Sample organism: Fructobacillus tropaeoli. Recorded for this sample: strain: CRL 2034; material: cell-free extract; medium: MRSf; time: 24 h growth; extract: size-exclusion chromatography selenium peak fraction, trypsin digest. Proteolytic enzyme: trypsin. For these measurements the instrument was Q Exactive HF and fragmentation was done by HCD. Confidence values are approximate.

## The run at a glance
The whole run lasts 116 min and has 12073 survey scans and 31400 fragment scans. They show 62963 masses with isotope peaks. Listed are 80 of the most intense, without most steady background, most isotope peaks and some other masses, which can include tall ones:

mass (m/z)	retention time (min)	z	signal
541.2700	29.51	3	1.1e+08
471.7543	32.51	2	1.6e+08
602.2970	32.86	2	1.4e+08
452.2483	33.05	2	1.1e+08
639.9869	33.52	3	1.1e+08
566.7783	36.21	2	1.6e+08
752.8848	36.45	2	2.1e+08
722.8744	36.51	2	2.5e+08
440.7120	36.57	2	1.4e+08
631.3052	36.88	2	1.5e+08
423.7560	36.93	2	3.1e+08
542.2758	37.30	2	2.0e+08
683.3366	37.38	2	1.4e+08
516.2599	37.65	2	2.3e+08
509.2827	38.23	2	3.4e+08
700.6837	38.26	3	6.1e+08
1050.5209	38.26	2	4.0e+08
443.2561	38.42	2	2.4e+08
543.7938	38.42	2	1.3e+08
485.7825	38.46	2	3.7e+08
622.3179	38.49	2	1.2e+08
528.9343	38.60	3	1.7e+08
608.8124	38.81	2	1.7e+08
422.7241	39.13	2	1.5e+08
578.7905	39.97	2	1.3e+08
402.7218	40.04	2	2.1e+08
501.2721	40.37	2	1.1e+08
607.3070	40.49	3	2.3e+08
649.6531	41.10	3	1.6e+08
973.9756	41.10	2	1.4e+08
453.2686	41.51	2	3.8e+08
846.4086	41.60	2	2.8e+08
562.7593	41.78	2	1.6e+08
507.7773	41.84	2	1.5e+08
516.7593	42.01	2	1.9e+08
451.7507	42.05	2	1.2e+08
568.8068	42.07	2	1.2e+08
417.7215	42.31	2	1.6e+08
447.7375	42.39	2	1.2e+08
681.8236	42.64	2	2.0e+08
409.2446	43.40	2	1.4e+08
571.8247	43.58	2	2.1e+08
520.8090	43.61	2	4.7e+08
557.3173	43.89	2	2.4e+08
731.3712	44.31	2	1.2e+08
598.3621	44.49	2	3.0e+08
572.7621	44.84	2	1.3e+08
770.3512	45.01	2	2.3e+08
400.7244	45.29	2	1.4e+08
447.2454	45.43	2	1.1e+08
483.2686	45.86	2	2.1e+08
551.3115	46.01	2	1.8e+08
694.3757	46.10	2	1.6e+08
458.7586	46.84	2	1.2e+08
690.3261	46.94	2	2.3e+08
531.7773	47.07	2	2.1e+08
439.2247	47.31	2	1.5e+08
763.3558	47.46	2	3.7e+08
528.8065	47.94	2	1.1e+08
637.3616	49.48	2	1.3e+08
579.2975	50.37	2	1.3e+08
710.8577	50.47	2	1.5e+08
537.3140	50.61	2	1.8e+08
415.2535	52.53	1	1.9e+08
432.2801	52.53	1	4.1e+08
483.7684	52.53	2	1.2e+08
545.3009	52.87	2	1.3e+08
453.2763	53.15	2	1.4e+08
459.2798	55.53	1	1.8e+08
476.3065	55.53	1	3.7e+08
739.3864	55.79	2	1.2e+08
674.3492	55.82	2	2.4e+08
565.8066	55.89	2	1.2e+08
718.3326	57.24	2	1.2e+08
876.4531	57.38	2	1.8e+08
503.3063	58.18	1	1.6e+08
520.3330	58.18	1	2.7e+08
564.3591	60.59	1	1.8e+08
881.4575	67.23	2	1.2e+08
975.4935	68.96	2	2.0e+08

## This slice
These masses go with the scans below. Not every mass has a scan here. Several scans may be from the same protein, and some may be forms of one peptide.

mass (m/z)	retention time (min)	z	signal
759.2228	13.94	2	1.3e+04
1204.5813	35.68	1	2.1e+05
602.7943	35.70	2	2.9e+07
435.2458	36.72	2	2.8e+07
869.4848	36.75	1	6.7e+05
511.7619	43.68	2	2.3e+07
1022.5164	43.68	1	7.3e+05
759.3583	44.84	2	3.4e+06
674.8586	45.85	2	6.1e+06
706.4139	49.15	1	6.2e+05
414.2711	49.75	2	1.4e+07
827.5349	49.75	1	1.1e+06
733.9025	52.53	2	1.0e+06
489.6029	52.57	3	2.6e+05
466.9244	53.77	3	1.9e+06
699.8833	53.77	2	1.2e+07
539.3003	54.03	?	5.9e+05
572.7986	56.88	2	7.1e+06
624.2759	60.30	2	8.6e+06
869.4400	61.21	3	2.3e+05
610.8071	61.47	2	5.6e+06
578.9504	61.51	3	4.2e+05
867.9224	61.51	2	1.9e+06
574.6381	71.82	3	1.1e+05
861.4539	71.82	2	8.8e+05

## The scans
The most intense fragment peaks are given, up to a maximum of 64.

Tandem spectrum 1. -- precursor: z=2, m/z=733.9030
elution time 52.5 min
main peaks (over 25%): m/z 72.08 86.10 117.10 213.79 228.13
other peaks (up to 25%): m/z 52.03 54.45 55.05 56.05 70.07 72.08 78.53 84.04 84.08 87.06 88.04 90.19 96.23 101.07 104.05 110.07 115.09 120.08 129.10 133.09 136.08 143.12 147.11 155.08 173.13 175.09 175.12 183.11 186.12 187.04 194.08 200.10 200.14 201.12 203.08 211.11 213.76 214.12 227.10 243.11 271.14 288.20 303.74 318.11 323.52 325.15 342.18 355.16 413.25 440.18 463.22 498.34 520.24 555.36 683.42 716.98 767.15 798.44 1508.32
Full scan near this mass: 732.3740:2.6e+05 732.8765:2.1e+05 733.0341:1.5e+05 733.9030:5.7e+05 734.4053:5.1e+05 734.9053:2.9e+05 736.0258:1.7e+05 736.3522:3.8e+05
Explained peaks: 175.12 [y1], 288.20 [y2], 498.34 [y4], 555.36 [y5], 683.42 [y6], 798.44 [y7], 228.13 [b2], 342.18 [b3], 211.11 [b2-NH3], 325.15 [b3-NH3], 200.14 [a2], 155.08 [internal GP], 186.12 [internal NV-CO], 214.12 [internal NV], 243.11 [internal QN], 70.07 [Imm-P], 72.08 [Imm-V], 84.04 [Imm-Q-NH3], 86.10 [Imm-L/I], 87.06 [Imm-N], 88.04 [Imm-D], 101.07 [Imm-Q]
Top hit: VQNVDLDQGPILR
Match confidence: 99%
Source protein: Contains bPH2 (Bacterial pleckstrin homology) domain (YdbS) (R53137_KAKDMLNK_00071, A0ABM9MLL3)

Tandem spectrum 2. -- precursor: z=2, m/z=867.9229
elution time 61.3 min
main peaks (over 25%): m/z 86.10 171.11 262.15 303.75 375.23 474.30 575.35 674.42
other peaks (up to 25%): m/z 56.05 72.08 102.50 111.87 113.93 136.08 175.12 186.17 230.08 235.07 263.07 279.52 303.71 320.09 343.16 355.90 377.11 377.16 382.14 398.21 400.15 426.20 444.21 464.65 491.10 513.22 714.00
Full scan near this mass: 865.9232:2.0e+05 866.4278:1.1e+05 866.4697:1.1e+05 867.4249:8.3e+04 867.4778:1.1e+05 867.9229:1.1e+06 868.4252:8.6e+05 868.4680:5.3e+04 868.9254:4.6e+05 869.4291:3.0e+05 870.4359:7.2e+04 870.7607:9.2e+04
Explained peaks: 175.12 [y1], 262.15 [y2], 375.23 [y3], 474.30 [y4], 575.35 [y5], 674.42 [y6], 171.11 [b2], 343.16 [b4], 426.20 [b5-CH4SO], 230.08 [internal GGD], 235.07 [internal M[+15.9949]S], 263.07 [internal DM[+15.9949]], 320.09 [internal GDM[+15.9949]], 377.11 [internal GGDM[+15.9949]], 382.14 [internal M[+15.9949]SF], 72.08 [Imm-V], 86.10 [Imm-L/I], 136.08 [Imm-Y]
Top hit: LGGDM[+15.9949]SFSSYVTVISR
Match confidence: 99%
Source protein: Aminopeptidase (pepN, A0A3F3H8L1)

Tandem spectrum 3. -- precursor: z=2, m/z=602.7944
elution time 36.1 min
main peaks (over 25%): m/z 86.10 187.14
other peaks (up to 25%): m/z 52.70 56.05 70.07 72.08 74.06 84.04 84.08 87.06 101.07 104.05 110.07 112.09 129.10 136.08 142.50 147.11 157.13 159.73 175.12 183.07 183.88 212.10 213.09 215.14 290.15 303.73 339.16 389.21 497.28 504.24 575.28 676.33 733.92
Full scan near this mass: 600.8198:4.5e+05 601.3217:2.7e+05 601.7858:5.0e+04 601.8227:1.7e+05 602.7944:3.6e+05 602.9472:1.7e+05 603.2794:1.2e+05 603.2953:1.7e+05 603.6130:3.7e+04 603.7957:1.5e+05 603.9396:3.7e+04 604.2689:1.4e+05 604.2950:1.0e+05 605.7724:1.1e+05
Explained peaks: 175.12 [y1], 290.15 [y2], 389.21 [y3], 504.24 [y4], 575.28 [y5], 676.33 [y6], 215.14 [b2], 74.06 [a1], 187.14 [a2], 72.08 [Imm-V], 84.04 [Imm-Q-NH3], 86.10 [Imm-L/I], 101.07 [Imm-Q], 112.09 [Imm-R-NH3]
Top hit: TIADQTADVDR
Match confidence: 99%
Source protein: Aminopeptidase (pepN, A0A3F3H8L1)

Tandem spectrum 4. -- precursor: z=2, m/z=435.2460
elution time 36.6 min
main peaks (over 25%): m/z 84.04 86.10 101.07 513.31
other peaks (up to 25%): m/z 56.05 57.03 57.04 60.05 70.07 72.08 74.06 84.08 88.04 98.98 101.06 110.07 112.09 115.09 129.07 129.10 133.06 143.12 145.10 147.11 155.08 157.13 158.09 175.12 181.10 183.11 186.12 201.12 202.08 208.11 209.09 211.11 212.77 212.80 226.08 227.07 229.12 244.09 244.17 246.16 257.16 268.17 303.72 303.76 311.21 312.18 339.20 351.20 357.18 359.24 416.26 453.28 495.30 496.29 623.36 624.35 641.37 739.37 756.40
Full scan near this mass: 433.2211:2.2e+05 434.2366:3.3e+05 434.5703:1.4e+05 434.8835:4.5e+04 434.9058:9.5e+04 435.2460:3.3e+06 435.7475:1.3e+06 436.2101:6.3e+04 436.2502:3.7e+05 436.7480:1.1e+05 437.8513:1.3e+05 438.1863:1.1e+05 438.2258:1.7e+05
Explained peaks: 175.12 [y1], 246.16 [y2], 359.24 [y3], 416.26 [y4], 513.31 [y5], 257.16 [y5²⁺], 641.37 [y6], 756.40 [y7], 229.12 [b2], 357.18 [b3], 158.09 [y1-NH3], 496.29 [y5-NH3], 739.37 [y7-NH3], 211.11 [b2-H2O], 201.12 [a2], 155.08 [internal PG], 244.09 [internal DQ], 268.17 [internal PGL], 339.20 [internal PGLA], 70.07 [Imm-P], 84.04 [Imm-Q-NH3], 86.10 [Imm-L/I], 88.04 [Imm-D], 101.07 [Imm-Q], 112.09 [Imm-R-NH3]
Top hit: LDQPGLAR
Match confidence: 99%
Source protein: Aminopeptidase (pepN, A0A3F3H8L1)

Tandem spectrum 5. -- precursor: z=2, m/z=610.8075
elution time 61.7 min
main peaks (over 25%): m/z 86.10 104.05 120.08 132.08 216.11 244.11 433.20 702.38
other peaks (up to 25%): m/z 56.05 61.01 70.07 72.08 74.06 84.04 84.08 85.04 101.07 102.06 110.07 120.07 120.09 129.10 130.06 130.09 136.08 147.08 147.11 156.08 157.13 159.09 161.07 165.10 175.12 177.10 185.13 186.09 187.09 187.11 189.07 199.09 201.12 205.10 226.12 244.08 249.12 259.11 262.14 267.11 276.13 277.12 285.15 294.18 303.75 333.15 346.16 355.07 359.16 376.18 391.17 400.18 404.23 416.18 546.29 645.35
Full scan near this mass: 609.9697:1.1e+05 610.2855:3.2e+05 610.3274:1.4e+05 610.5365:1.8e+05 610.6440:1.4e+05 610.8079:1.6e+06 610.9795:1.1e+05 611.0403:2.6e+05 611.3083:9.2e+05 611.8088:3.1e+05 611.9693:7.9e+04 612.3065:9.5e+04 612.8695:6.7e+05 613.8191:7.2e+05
Explained peaks: 147.11 [y1], 262.14 [y2], 376.18 [y3], 433.20 [y4], 546.29 [y5], 645.35 [y6], 702.38 [y7], 244.11 [b2], 391.17 [b3], 129.10 [y1-H2O], 130.09 [y1-NH3], 359.16 [y3-NH3], 416.18 [y4-NH3], 216.11 [a2], 186.09 [internal QG], 276.13 [internal FQ], 285.15 [internal QGV], 333.15 [internal FQG], 400.18 [internal LGND], 72.08 [Imm-V], 84.04 [Imm-Q-NH3], 84.08 [Imm-K-NH3], 86.10 [Imm-L/I], 101.07 [Imm-Q], 120.08 [Imm-F], 159.09 [Imm-W]
Top hit: GWFQGVLGNDK
Match confidence: 99%
Source protein: Aminopeptidase (pepN, A0A3F3H8L1)

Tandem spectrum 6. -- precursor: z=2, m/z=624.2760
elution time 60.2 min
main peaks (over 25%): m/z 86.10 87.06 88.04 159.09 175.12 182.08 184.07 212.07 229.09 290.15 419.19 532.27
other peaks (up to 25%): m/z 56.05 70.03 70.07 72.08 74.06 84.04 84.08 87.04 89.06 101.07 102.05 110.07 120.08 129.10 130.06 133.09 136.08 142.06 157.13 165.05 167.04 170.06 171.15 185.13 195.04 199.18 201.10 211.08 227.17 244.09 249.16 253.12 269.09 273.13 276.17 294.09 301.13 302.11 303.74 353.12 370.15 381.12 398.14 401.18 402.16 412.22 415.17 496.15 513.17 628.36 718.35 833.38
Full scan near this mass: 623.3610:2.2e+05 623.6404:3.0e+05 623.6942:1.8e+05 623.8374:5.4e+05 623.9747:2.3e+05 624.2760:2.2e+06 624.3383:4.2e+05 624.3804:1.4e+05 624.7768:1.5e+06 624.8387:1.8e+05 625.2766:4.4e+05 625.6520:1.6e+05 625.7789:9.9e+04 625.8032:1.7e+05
Explained peaks: 175.12 [y1], 290.15 [y2], 419.19 [y3], 532.27 [y4], 718.35 [y5], 833.38 [y6], 229.09 [b2], 415.17 [b3], 401.18 [y3-H2O], 402.16 [y3-NH3], 211.08 [b2-H2O], 212.07 [b2-NH3], 398.14 [b3-NH3], 513.17 [b4-NH3], 87.06 [a1], 201.10 [a2], 273.13 [internal NW-CO], 301.13 [internal NW], 302.11 [internal WD], 84.04 [Imm-E-H2O], 86.10 [Imm-L/I], 88.04 [Imm-D], 102.05 [Imm-E], 159.09 [Imm-W]
Top hit: NNWDWLEDR
Match confidence: 99%
Source protein: Aminopeptidase (pepN, A0A3F3H8L1)

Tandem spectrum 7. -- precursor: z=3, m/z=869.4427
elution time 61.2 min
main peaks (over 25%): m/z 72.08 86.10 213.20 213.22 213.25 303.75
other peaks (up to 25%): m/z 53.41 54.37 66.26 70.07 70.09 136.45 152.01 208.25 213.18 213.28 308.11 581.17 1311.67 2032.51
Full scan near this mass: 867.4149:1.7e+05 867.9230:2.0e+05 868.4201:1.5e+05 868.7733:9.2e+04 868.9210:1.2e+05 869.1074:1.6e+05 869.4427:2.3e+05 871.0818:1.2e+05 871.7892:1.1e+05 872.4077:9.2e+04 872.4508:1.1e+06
Explained peaks: none
Top hit: unknown

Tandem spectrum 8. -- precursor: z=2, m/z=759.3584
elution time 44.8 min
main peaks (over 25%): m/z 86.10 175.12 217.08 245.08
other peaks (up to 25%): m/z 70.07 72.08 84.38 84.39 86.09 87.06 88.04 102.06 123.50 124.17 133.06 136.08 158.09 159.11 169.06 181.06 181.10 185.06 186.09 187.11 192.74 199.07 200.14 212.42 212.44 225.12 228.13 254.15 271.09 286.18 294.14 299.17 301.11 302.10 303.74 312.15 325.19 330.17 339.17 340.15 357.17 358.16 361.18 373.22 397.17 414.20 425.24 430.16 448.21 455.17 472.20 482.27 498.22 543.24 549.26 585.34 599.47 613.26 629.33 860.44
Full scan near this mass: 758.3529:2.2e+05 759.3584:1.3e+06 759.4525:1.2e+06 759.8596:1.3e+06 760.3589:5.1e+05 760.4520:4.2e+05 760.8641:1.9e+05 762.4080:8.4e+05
Explained peaks: 175.12 [y1], 361.18 [y3], 448.21 [y4], 549.26 [y5], 860.44 [y8], 245.08 [b2], 358.16 [b3], 472.20 [b4], 543.24 [b5], 158.09 [y1-NH3], 340.15 [b3-H2O], 455.17 [b4-NH3], 88.04 [a1], 217.08 [a2], 330.17 [a3], 186.09 [internal NA], 200.14 [internal IN-CO], 228.13 [internal IN], 299.17 [internal INA], 301.11 [internal NAD], 414.20 [internal INAD], 70.07 [Imm-P], 86.10 [Imm-L/I], 87.06 [Imm-N], 102.06 [Imm-E]
Top hit: DEINADPTLTSADR
Match confidence: 99%
Source protein: LPXTG-motif cell wall anchor domain protein (FTRO_0010620, A0A3F3HB54)

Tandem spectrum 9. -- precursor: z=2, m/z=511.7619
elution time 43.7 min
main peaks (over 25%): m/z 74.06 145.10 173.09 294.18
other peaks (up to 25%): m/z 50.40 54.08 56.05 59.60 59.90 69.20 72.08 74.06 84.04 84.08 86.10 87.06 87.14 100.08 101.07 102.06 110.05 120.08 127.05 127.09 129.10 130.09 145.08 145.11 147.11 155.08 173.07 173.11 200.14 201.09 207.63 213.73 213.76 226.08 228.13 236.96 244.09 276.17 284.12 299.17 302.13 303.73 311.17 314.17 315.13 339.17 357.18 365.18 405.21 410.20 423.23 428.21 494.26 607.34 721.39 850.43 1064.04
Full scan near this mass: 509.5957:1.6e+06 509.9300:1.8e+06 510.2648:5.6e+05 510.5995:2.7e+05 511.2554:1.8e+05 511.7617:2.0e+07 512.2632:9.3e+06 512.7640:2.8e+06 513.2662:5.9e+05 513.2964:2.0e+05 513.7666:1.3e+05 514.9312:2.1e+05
Explained peaks: 147.11 [y1], 294.18 [y2], 423.23 [y3], 494.26 [y4], 607.34 [y5], 721.39 [y6], 850.43 [y7], 173.09 [b2], 302.13 [b3], 129.10 [y1-H2O], 130.09 [y1-NH3], 276.17 [y2-H2O], 405.21 [y3-H2O], 155.08 [b2-H2O], 284.12 [b3-H2O], 74.06 [a1], 145.10 [a2], 200.14 [internal NL-CO], 201.09 [internal AE], 226.08 [internal EN-H2O], 228.13 [internal NL], 244.09 [internal EN], 299.17 [internal NLA], 314.17 [internal LAE], 315.13 [internal AEN], 339.17 [internal ENL-H2O], 357.18 [internal ENL], 428.21 [internal AENL], 84.04 [Imm-E-H2O], 84.08 [Imm-K-NH3], 86.10 [Imm-L/I], 87.06 [Imm-N], 102.06 [Imm-E], 120.08 [Imm-F]
Top hit: TAENLAEFK
Match confidence: 99%
Source protein: Aminopeptidase (pepN, A0A3F3H8L1)

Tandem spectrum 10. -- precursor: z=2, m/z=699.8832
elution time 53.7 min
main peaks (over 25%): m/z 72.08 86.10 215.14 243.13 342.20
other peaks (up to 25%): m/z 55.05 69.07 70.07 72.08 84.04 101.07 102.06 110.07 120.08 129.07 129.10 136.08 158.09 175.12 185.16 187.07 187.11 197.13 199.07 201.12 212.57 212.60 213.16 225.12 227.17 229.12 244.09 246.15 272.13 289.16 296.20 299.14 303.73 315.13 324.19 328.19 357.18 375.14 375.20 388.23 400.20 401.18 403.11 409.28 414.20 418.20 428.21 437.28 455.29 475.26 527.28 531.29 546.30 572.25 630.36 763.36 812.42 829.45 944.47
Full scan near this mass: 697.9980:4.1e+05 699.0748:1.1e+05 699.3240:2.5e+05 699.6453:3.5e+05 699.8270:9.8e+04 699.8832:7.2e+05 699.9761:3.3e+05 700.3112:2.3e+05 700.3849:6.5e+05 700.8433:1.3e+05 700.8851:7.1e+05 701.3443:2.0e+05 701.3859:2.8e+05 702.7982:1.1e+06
Explained peaks: 175.12 [y1], 289.16 [y2], 418.20 [y3], 531.29 [y4], 630.36 [y5], 829.45 [y7], 944.47 [y8], 243.13 [b2], 342.20 [b3], 455.29 [b4], 158.09 [y1-NH3], 272.13 [y2-NH3], 400.20 [y3-H2O], 401.18 [y3-NH3], 812.42 [y7-NH3], 225.12 [b2-H2O], 324.19 [b3-H2O], 437.28 [b4-H2O], 102.06 [a1], 215.14 [a2], 185.16 [internal IV-CO], 201.12 [internal ID-CO], 213.16 [internal IV], 229.12 [internal ID], 244.09 [internal DQ], 315.13 [internal DQA], 328.19 [internal VID], 357.18 [internal IDQ], 414.20 [internal DQAV], 428.21 [internal IDQA], 72.08 [Imm-V], 84.04 [Imm-E-H2O], 86.10 [Imm-L/I], 101.07 [Imm-Q]
Top hit: EIVIDQAVIENR
Match confidence: 99%
Source protein: Aminopeptidase (pepN, A0A3F3H8L1)

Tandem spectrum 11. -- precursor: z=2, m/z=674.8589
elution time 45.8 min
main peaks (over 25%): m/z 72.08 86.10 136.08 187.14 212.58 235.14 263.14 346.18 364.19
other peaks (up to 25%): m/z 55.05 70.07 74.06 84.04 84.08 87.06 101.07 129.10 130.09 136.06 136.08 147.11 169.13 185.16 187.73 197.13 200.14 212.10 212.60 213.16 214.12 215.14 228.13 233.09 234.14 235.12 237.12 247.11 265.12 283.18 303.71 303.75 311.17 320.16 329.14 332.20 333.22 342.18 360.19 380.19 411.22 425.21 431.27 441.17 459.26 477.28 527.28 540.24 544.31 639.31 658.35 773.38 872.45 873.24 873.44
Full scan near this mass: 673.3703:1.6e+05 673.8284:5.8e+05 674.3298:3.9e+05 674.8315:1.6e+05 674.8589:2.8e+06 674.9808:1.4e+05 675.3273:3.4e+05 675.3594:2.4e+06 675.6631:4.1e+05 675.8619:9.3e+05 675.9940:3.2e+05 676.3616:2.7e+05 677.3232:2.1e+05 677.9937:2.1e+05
Explained peaks: 147.11 [y1], 234.14 [y2], 333.22 [y3], 544.31 [y5], 658.35 [y6], 773.38 [y7], 872.45 [y8], 263.14 [b2], 364.19 [b3], 129.10 [y1-H2O], 130.09 [y1-NH3], 527.28 [y5-NH3], 346.18 [b3-H2O], 459.26 [b4-H2O], 235.14 [a2], 187.14 [internal TI-CO], 197.13 [internal TI-H2O], 212.10 [internal NP], 214.12 [internal NV], 215.14 [internal TI], 237.12 [internal YT-CO], 247.11 [internal YT-H2O], 265.12 [internal YT], 311.17 [internal PNV], 329.14 [internal VDN], 441.17 [internal DNPN], 70.07 [Imm-P], 72.08 [Imm-V], 74.06 [Imm-T], 84.08 [Imm-K-NH3], 86.10 [Imm-L/I], 87.06 [Imm-N], 136.08 [Imm-Y]
Top hit: VYTIVDNPNVSK
Match confidence: 99%
Source protein: Uncharacterized protein (R53137_KAKDMLNK_00438, A0ABM9MQZ7)

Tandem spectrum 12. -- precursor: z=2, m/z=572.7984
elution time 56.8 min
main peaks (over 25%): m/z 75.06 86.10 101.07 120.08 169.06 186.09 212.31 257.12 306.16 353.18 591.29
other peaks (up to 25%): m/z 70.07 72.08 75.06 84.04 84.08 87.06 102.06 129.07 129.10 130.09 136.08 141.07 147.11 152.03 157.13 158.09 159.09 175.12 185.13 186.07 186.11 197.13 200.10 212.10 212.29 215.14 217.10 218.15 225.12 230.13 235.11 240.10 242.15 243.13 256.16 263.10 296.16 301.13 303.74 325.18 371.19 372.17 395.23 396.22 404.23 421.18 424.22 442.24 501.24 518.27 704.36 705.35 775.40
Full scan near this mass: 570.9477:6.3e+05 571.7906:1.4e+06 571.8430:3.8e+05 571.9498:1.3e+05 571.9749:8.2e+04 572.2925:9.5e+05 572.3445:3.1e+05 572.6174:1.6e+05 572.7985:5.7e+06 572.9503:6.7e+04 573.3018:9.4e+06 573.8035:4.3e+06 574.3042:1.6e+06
Explained peaks: 147.11 [y1], 218.15 [y2], 404.23 [y3], 518.27 [y4], 186.09 [b2], 257.12 [b3], 129.10 [y1-H2O], 130.09 [y1-NH3], 501.24 [y4-NH3], 169.06 [b2-NH3], 240.10 [b3-NH3], 353.18 [b4-NH3], 424.22 [b5-NH3], 158.09 [a2], 157.13 [internal AL-CO], 185.13 [internal AL], 200.10 [internal QA], 256.16 [internal ALA], 301.13 [internal WN], 372.17 [internal AWN], 84.04 [Imm-Q-NH3], 84.08 [Imm-K-NH3], 86.10 [Imm-L/I], 87.06 [Imm-N], 101.07 [Imm-Q], 159.09 [Imm-W]
Top hit: GQALAWNWAK
Match confidence: 99%
Source protein: Aminopeptidase (pepN, A0A3F3H8L1)

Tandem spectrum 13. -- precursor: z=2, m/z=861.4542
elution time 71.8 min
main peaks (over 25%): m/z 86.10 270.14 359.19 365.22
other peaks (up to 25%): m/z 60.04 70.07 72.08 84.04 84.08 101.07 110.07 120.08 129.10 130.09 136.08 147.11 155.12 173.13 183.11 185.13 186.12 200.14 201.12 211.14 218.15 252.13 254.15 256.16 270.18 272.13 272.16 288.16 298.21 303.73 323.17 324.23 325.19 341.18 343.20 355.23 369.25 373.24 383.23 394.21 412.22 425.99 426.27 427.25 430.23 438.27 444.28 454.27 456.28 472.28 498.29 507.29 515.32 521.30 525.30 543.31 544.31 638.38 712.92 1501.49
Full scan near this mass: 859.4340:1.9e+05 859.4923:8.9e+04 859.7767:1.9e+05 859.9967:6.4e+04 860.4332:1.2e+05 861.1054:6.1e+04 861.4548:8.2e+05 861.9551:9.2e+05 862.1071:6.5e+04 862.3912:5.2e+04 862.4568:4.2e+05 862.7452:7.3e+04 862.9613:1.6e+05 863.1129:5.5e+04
Explained peaks: 147.11 [y1], 218.15 [y2], 365.22 [y3], 521.30 [y5], 201.12 [b2], 288.16 [b3], 472.28 [b5], 543.31 [b6], 129.10 [y1-H2O], 130.09 [y1-NH3], 200.14 [y2-H2O], 183.11 [b2-H2O], 270.14 [b3-H2O], 383.23 [b4-H2O], 454.27 [b5-H2O], 525.30 [b6-H2O], 173.13 [a2], 444.28 [a5], 515.32 [a6], 185.13 [internal LA], 254.15 [internal SLA-H2O], 256.16 [internal LAA], 272.13 [internal DGV], 272.16 [internal SLA], 298.21 [internal ALL], 343.20 [internal SLAA], 359.19 [internal SSLA], 369.25 [internal LAAL], 60.04 [Imm-S], 72.08 [Imm-V], 84.08 [Imm-K-NH3], 86.10 [Imm-L/I], 120.08 [Imm-F]
Top hit: LSSLAALLDDSDGVFAK
Match confidence: 98%
Source protein: Uncharacterized protein (R53137_KAKDMLNK_00438, A0ABM9MQZ7)

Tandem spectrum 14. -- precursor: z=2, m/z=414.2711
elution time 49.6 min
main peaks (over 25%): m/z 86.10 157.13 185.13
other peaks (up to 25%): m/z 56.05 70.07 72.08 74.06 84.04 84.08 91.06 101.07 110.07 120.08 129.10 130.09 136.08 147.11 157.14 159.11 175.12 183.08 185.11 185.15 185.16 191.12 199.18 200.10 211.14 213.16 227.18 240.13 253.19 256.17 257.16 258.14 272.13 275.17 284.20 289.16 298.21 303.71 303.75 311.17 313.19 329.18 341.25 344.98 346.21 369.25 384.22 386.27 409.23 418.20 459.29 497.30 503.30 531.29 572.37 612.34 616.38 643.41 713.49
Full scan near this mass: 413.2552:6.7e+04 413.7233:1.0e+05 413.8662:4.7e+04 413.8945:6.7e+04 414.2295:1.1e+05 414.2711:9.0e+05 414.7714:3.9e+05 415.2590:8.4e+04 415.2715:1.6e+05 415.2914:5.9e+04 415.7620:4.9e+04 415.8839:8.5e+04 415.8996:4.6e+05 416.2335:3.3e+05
Explained peaks: 147.11 [y1], 275.17 [y2], 346.21 [y3], 459.29 [y4], 572.37 [y5], 643.41 [y6], 185.13 [b2], 256.17 [b3], 369.25 [b4], 129.10 [y1-H2O], 130.09 [y1-NH3], 257.16 [y2-H2O], 258.14 [y2-NH3], 329.18 [y3-NH3], 157.13 [a2], 341.25 [a4], 199.18 [internal LL-CO], 200.10 [internal AQ], 227.18 [internal LL], 298.21 [internal LAL], 313.19 [internal LAQ], 84.04 [Imm-Q-NH3], 84.08 [Imm-K-NH3], 86.10 [Imm-L/I], 101.07 [Imm-Q]
Top hit: ALALLAQK
Match confidence: 99%
Source protein: Aminopeptidase (pepN, A0A3F3H8L1)

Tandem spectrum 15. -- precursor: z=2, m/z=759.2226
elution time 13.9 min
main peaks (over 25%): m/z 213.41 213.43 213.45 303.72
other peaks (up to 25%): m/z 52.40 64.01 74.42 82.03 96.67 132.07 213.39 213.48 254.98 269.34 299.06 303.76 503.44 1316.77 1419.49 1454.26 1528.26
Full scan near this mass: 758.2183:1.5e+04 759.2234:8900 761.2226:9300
Explained peaks: none
Top hit: unidentified

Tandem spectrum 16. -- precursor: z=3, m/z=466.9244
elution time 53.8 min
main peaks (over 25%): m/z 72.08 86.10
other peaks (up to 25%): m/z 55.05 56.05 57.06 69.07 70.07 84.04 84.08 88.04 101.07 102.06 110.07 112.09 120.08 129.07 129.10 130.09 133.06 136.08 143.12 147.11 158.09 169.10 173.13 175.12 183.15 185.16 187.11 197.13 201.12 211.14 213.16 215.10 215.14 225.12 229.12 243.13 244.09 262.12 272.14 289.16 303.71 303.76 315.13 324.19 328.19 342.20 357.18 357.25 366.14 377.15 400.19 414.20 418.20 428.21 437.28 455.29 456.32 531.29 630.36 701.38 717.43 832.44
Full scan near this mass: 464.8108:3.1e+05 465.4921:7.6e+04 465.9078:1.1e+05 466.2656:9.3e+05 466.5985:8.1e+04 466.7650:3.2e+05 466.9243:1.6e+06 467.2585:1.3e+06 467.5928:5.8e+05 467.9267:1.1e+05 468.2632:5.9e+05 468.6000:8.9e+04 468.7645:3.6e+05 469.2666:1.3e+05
Same neutral mass as scan 10, at another charge and at about the same time. Shared peaks include scan 10's b2, b3, b4, y1, y2, y3, y4 and y5.
Explained peaks: 175.12 [y1], 289.16 [y2], 418.20 [y3], 531.29 [y4], 630.36 [y5], 243.13 [b2], 342.20 [b3], 455.29 [b4], 158.09 [y1-NH3], 272.14 [y2-NH3], 400.19 [y3-H2O], 225.12 [b2-H2O], 324.19 [b3-H2O], 437.28 [b4-H2O], 102.06 [a1], 215.14 [a2], 185.16 [internal IV-CO], 201.12 [internal ID-CO], 213.16 [internal IV], 229.12 [internal ID], 244.09 [internal DQ], 315.13 [internal DQA], 328.19 [internal VID], 357.18 [internal IDQ], 414.20 [internal DQAV], 428.21 [internal IDQA], 72.08 [Imm-V], 84.04 [Imm-E-H2O], 86.10 [Imm-L/I], 88.04 [Imm-D], 101.07 [Imm-Q], 112.09 [Imm-R-NH3]
Top hit: EIVIDQAVIENR
Match confidence: 99%
Source protein: Aminopeptidase (pepN, A0A3F3H8L1)

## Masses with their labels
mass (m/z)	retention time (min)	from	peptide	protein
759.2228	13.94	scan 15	unassigned	-
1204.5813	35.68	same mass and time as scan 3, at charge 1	TIADQTADVDR	pepN
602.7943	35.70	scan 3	TIADQTADVDR	pepN
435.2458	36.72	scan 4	LDQPGLAR	pepN
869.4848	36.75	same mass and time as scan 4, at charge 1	LDQPGLAR	pepN
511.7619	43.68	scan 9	TAENLAEFK	pepN
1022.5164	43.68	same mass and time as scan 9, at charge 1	TAENLAEFK	pepN
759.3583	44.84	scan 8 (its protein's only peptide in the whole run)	DEINADPTLTSADR	LPXTG-motif cell wall anchor domain protein (A0A3F3HB54) (rests on one peptide)
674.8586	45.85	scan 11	VYTIVDNPNVSK	Uncharacterized protein (A0ABM9MQZ7)
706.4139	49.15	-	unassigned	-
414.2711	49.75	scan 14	ALALLAQK	pepN
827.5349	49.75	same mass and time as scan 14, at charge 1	ALALLAQK	pepN
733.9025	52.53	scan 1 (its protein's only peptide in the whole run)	VQNVDLDQGPILR	Contains bPH2 (Bacterial pleckstrin homology) domain (YdbS) (A0ABM9MLL3) (rests on one peptide)
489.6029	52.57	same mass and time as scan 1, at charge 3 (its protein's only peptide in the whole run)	VQNVDLDQGPILR	Contains bPH2 (Bacterial pleckstrin homology) domain (YdbS) (A0ABM9MLL3) (rests on one peptide)
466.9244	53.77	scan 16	EIVIDQAVIENR	pepN
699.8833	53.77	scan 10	EIVIDQAVIENR	pepN
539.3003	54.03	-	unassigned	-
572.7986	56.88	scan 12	GQALAWNWAK	pepN
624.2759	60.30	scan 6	NNWDWLEDR	pepN
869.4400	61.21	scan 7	unassigned	-
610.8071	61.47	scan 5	GWFQGVLGNDK	pepN
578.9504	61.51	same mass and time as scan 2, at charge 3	LGGDM[+15.9949]SFSSYVTVISR	pepN
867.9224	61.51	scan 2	LGGDM[+15.9949]SFSSYVTVISR	pepN
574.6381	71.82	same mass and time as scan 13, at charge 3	LSSLAALLDDSDGVFAK	Uncharacterized protein (A0ABM9MQZ7)
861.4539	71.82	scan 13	LSSLAALLDDSDGVFAK	Uncharacterized protein (A0ABM9MQZ7)

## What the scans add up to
- Scans 2, 3, 4, 5, 6, 9, 10, 12, 14 and 16: 9 peptides of Aminopeptidase (pepN, A0A3F3H8L1). These scans cover residues 746-791, 795-803, 810-829 and 832-850 of its 850 residues.
- Scans 11 and 13: 2 peptides of Uncharacterized protein (R53137_KAKDMLNK_00438, A0ABM9MQZ7). These scans cover residues 97-108 and 116-132 of its 172 residues.